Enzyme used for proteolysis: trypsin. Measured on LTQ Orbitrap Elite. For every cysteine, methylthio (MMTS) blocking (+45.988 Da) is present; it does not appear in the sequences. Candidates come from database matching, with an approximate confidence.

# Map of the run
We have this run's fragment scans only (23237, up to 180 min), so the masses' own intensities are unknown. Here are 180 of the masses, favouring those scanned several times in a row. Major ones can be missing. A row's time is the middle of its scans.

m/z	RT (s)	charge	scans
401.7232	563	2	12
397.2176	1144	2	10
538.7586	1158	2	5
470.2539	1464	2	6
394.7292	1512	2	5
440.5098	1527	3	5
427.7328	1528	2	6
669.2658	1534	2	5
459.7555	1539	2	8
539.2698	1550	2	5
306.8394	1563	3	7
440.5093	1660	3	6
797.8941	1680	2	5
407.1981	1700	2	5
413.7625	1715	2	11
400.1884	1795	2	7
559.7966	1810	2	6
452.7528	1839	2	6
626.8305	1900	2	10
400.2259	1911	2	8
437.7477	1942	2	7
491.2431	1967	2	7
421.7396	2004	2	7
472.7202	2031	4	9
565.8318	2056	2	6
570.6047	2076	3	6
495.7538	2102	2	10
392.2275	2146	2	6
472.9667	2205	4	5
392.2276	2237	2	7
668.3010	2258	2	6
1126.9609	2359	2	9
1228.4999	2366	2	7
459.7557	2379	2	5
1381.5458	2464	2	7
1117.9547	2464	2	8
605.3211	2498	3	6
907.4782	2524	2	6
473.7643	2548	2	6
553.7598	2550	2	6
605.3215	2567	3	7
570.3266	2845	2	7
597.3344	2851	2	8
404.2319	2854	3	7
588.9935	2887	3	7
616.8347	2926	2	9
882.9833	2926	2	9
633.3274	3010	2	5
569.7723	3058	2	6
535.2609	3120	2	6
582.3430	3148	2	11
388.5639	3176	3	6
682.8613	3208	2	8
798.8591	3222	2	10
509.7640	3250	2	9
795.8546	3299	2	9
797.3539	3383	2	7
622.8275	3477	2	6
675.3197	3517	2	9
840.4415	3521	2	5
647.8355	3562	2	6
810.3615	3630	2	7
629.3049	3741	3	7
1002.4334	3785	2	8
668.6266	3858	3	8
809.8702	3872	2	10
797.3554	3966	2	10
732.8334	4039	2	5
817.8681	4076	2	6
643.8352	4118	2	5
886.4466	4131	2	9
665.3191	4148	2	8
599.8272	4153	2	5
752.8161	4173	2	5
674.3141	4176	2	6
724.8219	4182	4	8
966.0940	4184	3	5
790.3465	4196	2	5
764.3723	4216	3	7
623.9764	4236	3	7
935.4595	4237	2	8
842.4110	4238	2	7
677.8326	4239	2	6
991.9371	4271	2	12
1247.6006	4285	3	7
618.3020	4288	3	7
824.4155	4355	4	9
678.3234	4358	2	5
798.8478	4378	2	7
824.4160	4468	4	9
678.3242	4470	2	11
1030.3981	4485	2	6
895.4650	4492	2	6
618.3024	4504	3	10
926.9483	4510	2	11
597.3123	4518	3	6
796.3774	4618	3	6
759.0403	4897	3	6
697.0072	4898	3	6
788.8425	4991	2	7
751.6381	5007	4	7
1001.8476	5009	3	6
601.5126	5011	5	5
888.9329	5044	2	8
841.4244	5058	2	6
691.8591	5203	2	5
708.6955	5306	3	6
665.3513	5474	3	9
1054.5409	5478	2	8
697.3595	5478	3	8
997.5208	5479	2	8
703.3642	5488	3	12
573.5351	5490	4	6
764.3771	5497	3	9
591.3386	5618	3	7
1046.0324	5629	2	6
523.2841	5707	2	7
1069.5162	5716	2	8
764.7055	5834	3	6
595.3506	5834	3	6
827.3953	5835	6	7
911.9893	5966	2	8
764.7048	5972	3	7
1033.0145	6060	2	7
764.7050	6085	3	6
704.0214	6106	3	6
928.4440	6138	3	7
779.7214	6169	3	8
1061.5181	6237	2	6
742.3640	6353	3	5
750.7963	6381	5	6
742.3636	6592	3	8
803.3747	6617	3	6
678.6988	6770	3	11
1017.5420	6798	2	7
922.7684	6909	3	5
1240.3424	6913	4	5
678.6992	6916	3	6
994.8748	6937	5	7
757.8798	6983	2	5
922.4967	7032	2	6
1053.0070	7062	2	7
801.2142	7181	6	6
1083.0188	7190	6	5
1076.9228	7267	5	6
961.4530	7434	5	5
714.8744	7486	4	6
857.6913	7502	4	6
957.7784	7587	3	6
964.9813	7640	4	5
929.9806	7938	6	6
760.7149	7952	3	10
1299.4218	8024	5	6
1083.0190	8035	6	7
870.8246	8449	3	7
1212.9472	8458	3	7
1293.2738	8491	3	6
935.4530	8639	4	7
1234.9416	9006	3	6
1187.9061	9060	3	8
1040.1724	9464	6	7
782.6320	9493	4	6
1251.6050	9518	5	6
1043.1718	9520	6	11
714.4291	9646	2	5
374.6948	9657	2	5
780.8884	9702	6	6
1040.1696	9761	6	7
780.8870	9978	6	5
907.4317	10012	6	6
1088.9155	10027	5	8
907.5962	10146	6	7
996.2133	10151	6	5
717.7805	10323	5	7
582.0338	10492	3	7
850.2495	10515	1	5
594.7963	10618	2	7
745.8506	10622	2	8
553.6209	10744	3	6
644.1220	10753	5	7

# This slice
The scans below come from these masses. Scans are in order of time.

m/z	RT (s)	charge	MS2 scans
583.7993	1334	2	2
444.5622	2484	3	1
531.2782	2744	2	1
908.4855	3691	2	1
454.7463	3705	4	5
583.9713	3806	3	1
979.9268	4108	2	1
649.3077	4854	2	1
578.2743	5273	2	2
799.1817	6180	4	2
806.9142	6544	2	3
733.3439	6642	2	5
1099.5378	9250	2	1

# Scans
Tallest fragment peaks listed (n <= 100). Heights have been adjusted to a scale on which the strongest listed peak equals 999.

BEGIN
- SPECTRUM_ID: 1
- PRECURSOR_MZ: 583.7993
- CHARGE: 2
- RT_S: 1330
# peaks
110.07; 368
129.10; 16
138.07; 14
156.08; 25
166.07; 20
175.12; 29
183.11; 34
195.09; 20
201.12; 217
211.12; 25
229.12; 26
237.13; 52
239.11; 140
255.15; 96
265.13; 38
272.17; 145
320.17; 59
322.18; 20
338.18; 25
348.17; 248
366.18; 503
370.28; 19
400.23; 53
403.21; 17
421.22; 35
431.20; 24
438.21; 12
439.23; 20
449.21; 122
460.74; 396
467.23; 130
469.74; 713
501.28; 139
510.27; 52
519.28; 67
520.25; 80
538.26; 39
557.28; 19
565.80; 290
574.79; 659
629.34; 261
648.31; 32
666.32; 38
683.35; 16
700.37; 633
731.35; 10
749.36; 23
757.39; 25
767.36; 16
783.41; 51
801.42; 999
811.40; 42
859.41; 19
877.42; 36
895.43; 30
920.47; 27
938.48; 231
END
Best hit: EVHTAQTQPR
How sure: 0.99
Next best: none
Fragment annotation: y1 175.12 | y2 272.17 | y3 400.23 | y4 501.28 | y5 629.34 | y6 700.37 | y7 801.42 | y8 938.48 | y8++ 469.74 | y9++ 519.28 | b2 229.12 | b3 366.18 | b4 467.23 | b5 538.26 | b6 666.32 | b7 767.36 | b8 895.43 | y2-NH3 255.15 | y6-NH3 683.35 | y7-H2O 783.41 | y8-H2O 920.47 | y8-H2O++ 460.74 | y9-H2O++ 510.27 | b3-H2O 348.17 | b4-H2O 449.21 | b5-H2O 520.25 | b6-H2O 648.31 | b7-H2O 749.36 | b8-H2O 877.42 | a2 201.12 | a3 338.18 | a4 439.23 | parent-H2O++ 574.79 | int. VH 237.13 | int. HT 239.11 | imm. H 110.07

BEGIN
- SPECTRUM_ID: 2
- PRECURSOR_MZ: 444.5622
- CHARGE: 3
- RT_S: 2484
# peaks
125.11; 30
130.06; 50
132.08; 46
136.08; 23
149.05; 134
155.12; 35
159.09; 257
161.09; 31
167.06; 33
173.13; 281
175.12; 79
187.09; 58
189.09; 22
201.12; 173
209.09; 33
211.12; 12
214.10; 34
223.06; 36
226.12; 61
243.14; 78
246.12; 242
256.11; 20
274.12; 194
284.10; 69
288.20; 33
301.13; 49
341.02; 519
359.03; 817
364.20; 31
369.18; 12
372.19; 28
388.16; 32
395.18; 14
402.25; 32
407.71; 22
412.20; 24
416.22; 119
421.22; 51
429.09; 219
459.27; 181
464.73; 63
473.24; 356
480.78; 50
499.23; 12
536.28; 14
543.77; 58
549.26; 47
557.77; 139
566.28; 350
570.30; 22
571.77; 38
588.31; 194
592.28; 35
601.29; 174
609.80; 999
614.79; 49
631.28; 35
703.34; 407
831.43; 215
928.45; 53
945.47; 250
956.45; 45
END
Best hit: LSWNKDEGNIR
How sure: 0.99
Next best: none
Fragment annotation: y1 175.12 | y2 288.20 | y3 402.25 | y4 459.27 | y5 588.31 | y6 703.34 | y7 831.43 | y7++ 416.22 | y8 945.47 | y8++ 473.24 | y9++ 566.28 | y10++ 609.80 | b2 201.12 | y5-H2O 570.30 | y7-NH3++ 407.71 | y8-NH3 928.45 | y8-NH3++ 464.73 | y9-NH3++ 557.77 | y10-NH3++ 601.29 | a2 173.13 | int. NK 243.14 | int. SW-CO 246.12 | int. SW-H2O 256.11 | int. SW 274.12 | int. WN 301.13 | int. SWN 388.16 | imm. W 159.09

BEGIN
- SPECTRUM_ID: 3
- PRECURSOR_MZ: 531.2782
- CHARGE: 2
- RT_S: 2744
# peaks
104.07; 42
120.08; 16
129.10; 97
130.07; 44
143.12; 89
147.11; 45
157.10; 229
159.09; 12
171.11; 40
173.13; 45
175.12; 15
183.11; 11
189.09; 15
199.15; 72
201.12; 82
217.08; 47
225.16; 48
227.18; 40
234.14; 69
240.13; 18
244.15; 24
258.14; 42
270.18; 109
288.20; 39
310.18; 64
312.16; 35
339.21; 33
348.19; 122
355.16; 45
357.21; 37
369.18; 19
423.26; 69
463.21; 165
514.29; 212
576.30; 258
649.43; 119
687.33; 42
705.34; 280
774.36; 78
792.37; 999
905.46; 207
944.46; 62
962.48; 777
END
Best hit: VGLSELDNSK
How sure: 0.99
Next best: none
Fragment annotation: y1 147.11 | y2 234.14 | y3 348.19 | y4 463.21 | y5 576.30 | y6 705.34 | y7 792.37 | y8 905.46 | y9 962.48 | b2 157.10 | b3 270.18 | b4 357.21 | y6-H2O 687.33 | y7-H2O 774.36 | y9-H2O 944.46 | a2 129.10 | int. GL-CO 143.12 | int. GL 171.11 | int. LS-CO 173.13 | int. LS-H2O 183.11 | int. SE-CO 189.09 | int. LS 201.12 | int. SE 217.08 | int. GLS-H2O 240.13 | int. GLS 258.14

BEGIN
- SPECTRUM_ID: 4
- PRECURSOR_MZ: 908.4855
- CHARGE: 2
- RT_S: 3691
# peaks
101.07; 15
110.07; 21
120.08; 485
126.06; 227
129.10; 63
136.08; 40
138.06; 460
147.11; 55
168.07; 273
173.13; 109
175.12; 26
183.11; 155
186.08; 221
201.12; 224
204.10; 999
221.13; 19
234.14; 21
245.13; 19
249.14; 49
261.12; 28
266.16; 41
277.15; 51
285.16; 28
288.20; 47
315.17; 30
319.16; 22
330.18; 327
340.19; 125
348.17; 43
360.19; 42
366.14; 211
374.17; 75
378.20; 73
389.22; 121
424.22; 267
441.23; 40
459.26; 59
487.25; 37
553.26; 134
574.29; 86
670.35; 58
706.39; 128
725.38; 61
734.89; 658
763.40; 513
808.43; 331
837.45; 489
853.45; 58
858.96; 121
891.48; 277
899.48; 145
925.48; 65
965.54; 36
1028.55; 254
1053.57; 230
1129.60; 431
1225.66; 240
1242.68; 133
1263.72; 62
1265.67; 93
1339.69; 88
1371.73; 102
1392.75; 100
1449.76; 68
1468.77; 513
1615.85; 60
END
Best hit: VTFPEITHKPIEGYGK
How sure: 0.99
Next best: none
Fragment annotation: y1 147.11 | y4 424.22 | y5 553.26 | y7 763.40 | y8 891.48 | y9 1028.55 | y10 1129.60 | y11 1242.68 | y12 1371.73 | y13 1468.77 | y13++ 734.89 | y14 1615.85 | y14++ 808.43 | y15++ 858.96 | b2 201.12 | b5 574.29 | b8 925.48 | b9 1053.57 | b11 1263.72 | b12 1392.75 | b13 1449.76 | b13++ 725.38 | y1-H2O 129.10 | y11-NH3 1225.66 | b2-H2O 183.11 | b3-H2O 330.18 | a2 173.13 | parent-H2O++ 899.48 | int. FP 245.13 | int. HK 266.16 | int. PEI 340.19 | int. FPE 374.17 | int. PEIT 441.23 | int. FPEI 487.25 | int. PEITHK 706.39 | imm. H 110.07 | imm. F 120.08 | imm. Y 136.08

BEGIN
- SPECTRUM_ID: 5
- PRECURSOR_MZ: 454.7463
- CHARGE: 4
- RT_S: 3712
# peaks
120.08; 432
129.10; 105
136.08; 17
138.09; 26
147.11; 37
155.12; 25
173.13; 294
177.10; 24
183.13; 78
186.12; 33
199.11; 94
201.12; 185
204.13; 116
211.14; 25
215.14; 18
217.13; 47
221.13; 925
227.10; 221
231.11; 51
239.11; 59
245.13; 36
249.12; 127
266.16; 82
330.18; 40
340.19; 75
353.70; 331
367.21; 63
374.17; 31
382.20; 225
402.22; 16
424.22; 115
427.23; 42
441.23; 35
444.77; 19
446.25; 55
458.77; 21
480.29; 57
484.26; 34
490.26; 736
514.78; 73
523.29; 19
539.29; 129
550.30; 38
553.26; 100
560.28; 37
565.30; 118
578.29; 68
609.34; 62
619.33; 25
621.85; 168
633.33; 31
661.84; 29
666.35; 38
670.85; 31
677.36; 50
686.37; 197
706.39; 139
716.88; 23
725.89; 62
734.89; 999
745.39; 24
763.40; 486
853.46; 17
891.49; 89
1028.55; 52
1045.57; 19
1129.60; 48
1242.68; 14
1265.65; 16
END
The same neutral mass as scan 4, at another charge and at about the same time. Shared peaks include that scan's y4, y5, y7, y8, y9, y10, y11 and y13++.
Best hit: VTFPEITHKPIEGYGK
How sure: 0.99
Next best: none
Fragment annotation: y1 147.11 | y2 204.13 | y4 424.22 | y5 553.26 | y6 666.35 | y7 763.40 | y7++ 382.20 | y8 891.49 | y8++ 446.25 | y9 1028.55 | y9++ 514.78 | y10 1129.60 | y10++ 565.30 | y11 1242.68 | y11++ 621.85 | y12++ 686.37 | y13++ 734.89 | y13+++ 490.26 | y14+++ 539.29 | b2 201.12 | y1-H2O 129.10 | y7-H2O 745.39 | y12-H2O++ 677.36 | y13-H2O++ 725.89 | b3-H2O 330.18 | b4-H2O 427.23 | b13-NH3++ 716.88 | a2 173.13 | int. PE-CO 199.11 | int. IT 215.14 | int. FP-CO 217.13 | int. TF-CO 221.13 | int. PE 227.10 | int. TF-H2O 231.11 | int. TH 239.11 | int. FP 245.13 | int. TF 249.12 | int. HK 266.16 | int. PEI 340.19 | int. FPE 374.17 | int. PEIT 441.23 | int. ITHK 480.29 | int. PEITH 578.29 | int. PEITHK 706.39 | imm. F 120.08 | imm. Y 136.08

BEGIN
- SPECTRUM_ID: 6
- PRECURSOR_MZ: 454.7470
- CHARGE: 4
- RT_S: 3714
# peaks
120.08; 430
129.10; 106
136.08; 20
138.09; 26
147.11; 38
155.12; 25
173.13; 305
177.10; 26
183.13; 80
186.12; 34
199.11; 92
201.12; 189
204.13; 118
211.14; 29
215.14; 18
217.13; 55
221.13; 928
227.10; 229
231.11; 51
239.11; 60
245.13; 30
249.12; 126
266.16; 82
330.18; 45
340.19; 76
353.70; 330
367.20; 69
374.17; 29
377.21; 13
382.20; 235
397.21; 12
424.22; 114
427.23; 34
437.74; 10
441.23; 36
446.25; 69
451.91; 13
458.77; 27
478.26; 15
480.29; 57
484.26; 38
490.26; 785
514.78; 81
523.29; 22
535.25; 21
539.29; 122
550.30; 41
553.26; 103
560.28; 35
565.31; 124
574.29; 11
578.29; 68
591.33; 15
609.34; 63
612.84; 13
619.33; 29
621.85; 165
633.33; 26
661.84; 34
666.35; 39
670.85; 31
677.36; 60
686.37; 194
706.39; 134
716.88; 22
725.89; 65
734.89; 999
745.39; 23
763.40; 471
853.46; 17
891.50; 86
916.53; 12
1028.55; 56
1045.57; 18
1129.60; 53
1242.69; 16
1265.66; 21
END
Same neutral mass as scan 4, at another charge and at about the same time. Recurring here: that scan's y4, y5, y7, y8, y9, y10, y11 and y13++.
Best hit: VTFPEITHKPIEGYGK
How sure: 0.99
Next best: none
Fragment annotation: y1 147.11 | y2 204.13 | y4 424.22 | y5 553.26 | y6 666.35 | y7 763.40 | y7++ 382.20 | y8 891.50 | y8++ 446.25 | y9 1028.55 | y9++ 514.78 | y10 1129.60 | y10++ 565.31 | y10+++ 377.21 | y11 1242.69 | y11++ 621.85 | y12++ 686.37 | y13++ 734.89 | y13+++ 490.26 | y14+++ 539.29 | b2 201.12 | b5 574.29 | y1-H2O 129.10 | y5-H2O 535.25 | y7-H2O 745.39 | y8-NH3++ 437.74 | y11-H2O++ 612.84 | y12-H2O++ 677.36 | y13-H2O++ 725.89 | b4-H2O 427.23 | b13-NH3++ 716.88 | a2 173.13 | int. PE-CO 199.11 | int. IT 215.14 | int. FP-CO 217.13 | int. TF-CO 221.13 | int. PE 227.10 | int. TF-H2O 231.11 | int. TH 239.11 | int. FP 245.13 | int. TF 249.12 | int. HK 266.16 | int. PEI 340.19 | int. FPE 374.17 | int. PIEG 397.21 | int. PEIT 441.23 | int. ITHK 480.29 | int. PEITH 578.29 | int. PEITHK 706.39 | imm. F 120.08 | imm. Y 136.08

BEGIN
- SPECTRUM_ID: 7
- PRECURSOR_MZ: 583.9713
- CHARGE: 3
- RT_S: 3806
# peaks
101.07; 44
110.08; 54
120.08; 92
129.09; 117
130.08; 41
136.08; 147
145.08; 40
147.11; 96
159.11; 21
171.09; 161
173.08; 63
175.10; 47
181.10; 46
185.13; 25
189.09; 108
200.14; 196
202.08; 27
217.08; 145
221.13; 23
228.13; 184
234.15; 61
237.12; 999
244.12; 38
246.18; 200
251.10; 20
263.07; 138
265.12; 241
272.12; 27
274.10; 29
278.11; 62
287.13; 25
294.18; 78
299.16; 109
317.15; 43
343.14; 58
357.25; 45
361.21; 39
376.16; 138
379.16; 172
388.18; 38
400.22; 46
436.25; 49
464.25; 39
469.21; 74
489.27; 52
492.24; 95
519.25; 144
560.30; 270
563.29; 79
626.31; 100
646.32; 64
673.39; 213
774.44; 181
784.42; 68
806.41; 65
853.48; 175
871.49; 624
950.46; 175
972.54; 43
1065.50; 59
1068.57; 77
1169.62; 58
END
Best hit: TYNLATNTPTIAQDVK
How sure: 0.99
Next best: none
Fragment annotation: y1 147.11 | y2 246.18 | y3 361.21 | y4 489.27 | y5 560.30 | y6 673.39 | y7 774.44 | y8 871.49 | y8++ 436.25 | y9 972.54 | b2 265.12 | b3 379.16 | b4 492.24 | b5 563.29 | y1-NH3 130.08 | y8-H2O 853.48 | y10-H2O 1068.57 | y11-H2O 1169.62 | b6-H2O 646.32 | a2 237.12 | a4 464.25 | int. LA 185.13 | int. NL-CO 200.14 | int. NL 228.13 | int. ATN 287.13 | int. TNT 317.15 | int. ATNT 388.18 | int. NLAT 400.22 | int. PTIAQD 626.31 | imm. Q 101.07 | imm. Y 136.08

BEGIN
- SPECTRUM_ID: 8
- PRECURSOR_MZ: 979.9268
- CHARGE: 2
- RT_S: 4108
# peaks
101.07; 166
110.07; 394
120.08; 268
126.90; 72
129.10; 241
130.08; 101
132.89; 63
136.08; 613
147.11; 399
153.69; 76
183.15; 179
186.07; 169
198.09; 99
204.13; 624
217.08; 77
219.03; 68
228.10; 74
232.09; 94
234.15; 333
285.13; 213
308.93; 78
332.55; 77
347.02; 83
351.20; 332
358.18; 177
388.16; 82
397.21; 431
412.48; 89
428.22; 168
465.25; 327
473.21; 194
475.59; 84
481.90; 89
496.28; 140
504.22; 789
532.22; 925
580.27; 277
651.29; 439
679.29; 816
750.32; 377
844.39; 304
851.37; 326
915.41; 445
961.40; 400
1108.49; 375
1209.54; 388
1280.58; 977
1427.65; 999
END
Best hit: SGSYHFATYTYTDNFGK
How sure: 0.99
Next best: none
Fragment annotation: y1 147.11 | y2 204.13 | y3 351.20 | y4 465.25 | y5 580.27 | y7 844.39 | y9 1108.49 | y10 1209.54 | y11 1280.58 | y12 1427.65 | b3 232.09 | b5 532.22 | b6 679.29 | b7 750.32 | b8 851.37 | y1-H2O 129.10 | a5 504.22 | a6 651.29 | int. HF 285.13 | int. SYH 388.16 | imm. H 110.07 | imm. F 120.08 | imm. Y 136.08

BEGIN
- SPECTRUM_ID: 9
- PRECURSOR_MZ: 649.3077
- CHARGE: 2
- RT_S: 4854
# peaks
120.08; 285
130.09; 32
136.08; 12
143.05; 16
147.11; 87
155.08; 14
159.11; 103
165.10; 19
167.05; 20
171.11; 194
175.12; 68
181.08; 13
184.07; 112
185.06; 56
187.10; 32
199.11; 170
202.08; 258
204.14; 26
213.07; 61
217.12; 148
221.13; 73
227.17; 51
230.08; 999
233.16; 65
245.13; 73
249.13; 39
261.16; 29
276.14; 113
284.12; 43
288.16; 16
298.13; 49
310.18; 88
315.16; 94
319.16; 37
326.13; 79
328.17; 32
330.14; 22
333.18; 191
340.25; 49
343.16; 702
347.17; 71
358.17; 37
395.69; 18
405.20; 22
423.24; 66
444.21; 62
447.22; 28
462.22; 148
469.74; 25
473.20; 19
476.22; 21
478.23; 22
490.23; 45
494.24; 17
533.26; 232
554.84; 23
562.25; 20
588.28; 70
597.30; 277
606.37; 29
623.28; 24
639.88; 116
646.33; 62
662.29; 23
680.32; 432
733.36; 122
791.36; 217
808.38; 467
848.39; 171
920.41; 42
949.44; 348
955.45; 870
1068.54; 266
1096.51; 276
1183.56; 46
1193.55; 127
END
Best hit: NDLFQFAEGEK
How sure: 0.99
Next best: none
Fragment annotation: y1 147.11 | y3 333.18 | y4 462.22 | y5 533.26 | y6 680.32 | y7 808.38 | y8 955.45 | y8++ 478.23 | y9 1068.54 | y10 1183.56 | b2 230.08 | b3 343.16 | b4 490.23 | y1-NH3 130.09 | y7-NH3 791.36 | y7-H2O++ 395.69 | b3-NH3 326.13 | b4-NH3 473.20 | a2 202.08 | a3 315.16 | int. LF-CO 233.16 | int. LF 261.16 | int. QFAE 476.22 | int. FQFA 494.24 | imm. F 120.08

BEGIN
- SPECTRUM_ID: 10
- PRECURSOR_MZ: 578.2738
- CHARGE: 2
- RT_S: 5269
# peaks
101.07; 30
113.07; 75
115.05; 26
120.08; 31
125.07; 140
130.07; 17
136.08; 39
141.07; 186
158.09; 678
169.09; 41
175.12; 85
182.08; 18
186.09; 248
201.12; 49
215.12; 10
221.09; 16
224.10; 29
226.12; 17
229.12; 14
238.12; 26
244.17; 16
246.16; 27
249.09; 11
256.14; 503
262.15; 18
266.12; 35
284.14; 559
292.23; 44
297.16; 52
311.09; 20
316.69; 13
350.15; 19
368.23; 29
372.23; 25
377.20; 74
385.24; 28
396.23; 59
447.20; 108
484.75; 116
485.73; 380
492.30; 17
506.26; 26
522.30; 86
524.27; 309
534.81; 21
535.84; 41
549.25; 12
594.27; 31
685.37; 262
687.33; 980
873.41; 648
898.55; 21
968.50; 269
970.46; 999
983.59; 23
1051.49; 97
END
Best hit: NAPWYFMAR
How sure: 0.99
Next best: none
Fragment annotation: y1 175.12 | y2 246.16 | y3 377.20 | y4 524.27 | y5 687.33 | y6 873.41 | y7 970.46 | y7++ 485.73 | b2 186.09 | y4-H2O 506.26 | b3-NH3 266.12 | a2 158.09 | int. PW-CO 256.14 | int. PW 284.14 | int. WY 350.15 | int. PWY 447.20 | int. PWYF 594.27 | imm. F 120.08 | imm. Y 136.08

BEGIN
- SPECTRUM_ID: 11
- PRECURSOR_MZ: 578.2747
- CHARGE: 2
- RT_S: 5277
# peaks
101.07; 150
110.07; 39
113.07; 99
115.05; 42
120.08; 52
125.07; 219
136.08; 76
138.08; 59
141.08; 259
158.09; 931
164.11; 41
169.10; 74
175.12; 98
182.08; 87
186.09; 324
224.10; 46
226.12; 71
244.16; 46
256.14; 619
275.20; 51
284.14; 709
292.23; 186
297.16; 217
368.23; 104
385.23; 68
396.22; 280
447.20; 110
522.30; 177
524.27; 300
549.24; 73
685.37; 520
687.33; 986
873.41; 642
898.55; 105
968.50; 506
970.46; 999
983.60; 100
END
The same precursor as scan 10 and at about the same time. The peaks in common include that scan's b2, y1, y4, y5, y6 and y7.
Best hit: NAPWYFMAR
How sure: 0.99
Next best: none
Fragment annotation: y1 175.12 | y4 524.27 | y5 687.33 | y6 873.41 | y7 970.46 | b2 186.09 | a2 158.09 | int. AP 169.10 | int. PW-CO 256.14 | int. PW 284.14 | int. PWY 447.20 | imm. F 120.08 | imm. Y 136.08

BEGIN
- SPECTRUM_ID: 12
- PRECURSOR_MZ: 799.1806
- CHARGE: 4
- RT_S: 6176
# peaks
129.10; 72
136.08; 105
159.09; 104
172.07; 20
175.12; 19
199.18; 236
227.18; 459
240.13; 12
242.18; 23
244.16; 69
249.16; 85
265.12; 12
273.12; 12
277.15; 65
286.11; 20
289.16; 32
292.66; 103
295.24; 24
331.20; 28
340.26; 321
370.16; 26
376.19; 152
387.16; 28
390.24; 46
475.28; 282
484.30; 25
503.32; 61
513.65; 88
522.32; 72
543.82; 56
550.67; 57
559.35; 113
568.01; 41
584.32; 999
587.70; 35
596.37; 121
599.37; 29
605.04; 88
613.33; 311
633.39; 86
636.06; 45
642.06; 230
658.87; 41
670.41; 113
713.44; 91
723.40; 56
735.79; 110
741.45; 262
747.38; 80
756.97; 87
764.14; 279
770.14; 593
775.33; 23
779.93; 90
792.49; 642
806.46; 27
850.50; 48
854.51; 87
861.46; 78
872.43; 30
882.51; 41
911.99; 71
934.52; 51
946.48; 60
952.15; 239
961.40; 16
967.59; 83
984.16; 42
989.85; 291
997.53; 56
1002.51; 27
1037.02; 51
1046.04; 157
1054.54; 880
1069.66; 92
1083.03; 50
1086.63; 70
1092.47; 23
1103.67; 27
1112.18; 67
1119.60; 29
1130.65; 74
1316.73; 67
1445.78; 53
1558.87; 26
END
Best hit: no confident match

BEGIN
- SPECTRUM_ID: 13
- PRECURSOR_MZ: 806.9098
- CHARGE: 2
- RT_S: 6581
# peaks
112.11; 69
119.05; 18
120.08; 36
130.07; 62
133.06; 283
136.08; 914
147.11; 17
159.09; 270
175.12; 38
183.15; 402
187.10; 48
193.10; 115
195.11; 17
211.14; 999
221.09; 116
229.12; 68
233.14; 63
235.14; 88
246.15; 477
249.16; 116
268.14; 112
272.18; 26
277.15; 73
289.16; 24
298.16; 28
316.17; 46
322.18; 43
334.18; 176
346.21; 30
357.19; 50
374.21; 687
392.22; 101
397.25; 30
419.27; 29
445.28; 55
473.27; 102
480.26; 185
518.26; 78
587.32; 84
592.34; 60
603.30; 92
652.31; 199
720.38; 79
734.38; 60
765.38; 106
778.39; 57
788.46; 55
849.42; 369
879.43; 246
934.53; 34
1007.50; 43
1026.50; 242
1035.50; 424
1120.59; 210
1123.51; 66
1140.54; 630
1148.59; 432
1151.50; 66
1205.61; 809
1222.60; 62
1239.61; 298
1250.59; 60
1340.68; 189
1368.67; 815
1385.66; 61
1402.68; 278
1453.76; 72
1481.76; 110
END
Best hit: (+26)-LAYVNFNLGDGTFR
How sure: 0.85
Next best: other (confidence 0.15)
Fragment annotation: y1 175.12 | y4 480.26 | y6 652.31 | y7 765.38 | y8 879.43 | y9 1026.50 | y10 1140.54 | y11 1239.61 | y12 1402.68 | b2 211.14 | b3 374.21 | b4 473.27 | b5 587.32 | b6 734.38 | y10-NH3 1123.51 | a1 112.11 | a2 183.15 | a3 346.21 | a4 445.28 | int. AYV 334.18 | imm. F 120.08 | imm. Y 136.08

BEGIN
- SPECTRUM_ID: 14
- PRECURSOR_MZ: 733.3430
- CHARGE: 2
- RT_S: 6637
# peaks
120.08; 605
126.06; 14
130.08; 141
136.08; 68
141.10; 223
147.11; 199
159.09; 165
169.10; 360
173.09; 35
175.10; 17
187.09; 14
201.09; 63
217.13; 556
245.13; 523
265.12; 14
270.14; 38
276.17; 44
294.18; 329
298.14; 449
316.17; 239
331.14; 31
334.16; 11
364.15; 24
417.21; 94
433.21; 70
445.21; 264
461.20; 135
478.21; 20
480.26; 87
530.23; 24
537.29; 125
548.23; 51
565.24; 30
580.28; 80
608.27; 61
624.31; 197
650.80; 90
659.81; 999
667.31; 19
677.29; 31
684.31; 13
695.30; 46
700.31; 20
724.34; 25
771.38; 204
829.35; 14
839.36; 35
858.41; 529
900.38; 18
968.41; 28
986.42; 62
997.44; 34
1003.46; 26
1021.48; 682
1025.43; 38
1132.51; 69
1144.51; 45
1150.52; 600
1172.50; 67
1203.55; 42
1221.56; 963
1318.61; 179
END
Best hit: FPSEYAFSGWFK
How sure: 0.99
Next best: none
Fragment annotation: y1 147.11 | y2 294.18 | y3 480.26 | y4 537.29 | y5 624.31 | y6 771.38 | y10 1221.56 | y11 1318.61 | y11++ 659.81 | b2 245.13 | b4 461.20 | b6 695.30 | b9 986.42 | b10 1172.50 | y10-H2O 1203.55 | y11-H2O++ 650.80 | b6-H2O 677.29 | b9-H2O 968.41 | a2 217.13 | a4 433.21 | a6 667.31 | a10 1144.51 | parent-H2O++ 724.34 | int. SGW 331.14 | int. WF 334.16 | int. EYA 364.15 | int. FSGW 478.21 | int. PSEYA 548.23 | imm. F 120.08 | imm. Y 136.08 | imm. W 159.09

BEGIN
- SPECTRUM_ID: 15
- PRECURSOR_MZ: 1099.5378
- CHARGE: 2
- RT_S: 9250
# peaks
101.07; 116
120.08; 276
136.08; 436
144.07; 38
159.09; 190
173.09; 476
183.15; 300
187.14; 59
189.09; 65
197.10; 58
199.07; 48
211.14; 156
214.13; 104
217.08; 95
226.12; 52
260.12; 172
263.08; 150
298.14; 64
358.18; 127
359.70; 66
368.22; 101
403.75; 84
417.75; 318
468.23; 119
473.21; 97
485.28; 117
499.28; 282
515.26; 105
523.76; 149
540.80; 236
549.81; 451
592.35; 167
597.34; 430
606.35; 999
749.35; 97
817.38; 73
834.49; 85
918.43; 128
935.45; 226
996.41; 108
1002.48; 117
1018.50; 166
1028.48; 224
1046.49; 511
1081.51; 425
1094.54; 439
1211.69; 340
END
Best hit: no reliable match

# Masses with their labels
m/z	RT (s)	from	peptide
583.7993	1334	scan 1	EVHTAQTQPR
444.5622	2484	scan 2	LSWNKDEGNIR
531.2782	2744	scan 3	VGLSELDNSK
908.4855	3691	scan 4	VTFPEITHKPIEGYGK
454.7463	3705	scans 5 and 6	VTFPEITHKPIEGYGK
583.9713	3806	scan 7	TYNLATNTPTIAQDVK
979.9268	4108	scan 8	SGSYHFATYTYTDNFGK
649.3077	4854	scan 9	NDLFQFAEGEK
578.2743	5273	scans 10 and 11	NAPWYFMAR
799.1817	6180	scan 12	unassigned
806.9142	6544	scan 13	(+26)-LAYVNFNLGDGTFR
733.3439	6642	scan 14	FPSEYAFSGWFK
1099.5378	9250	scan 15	unassigned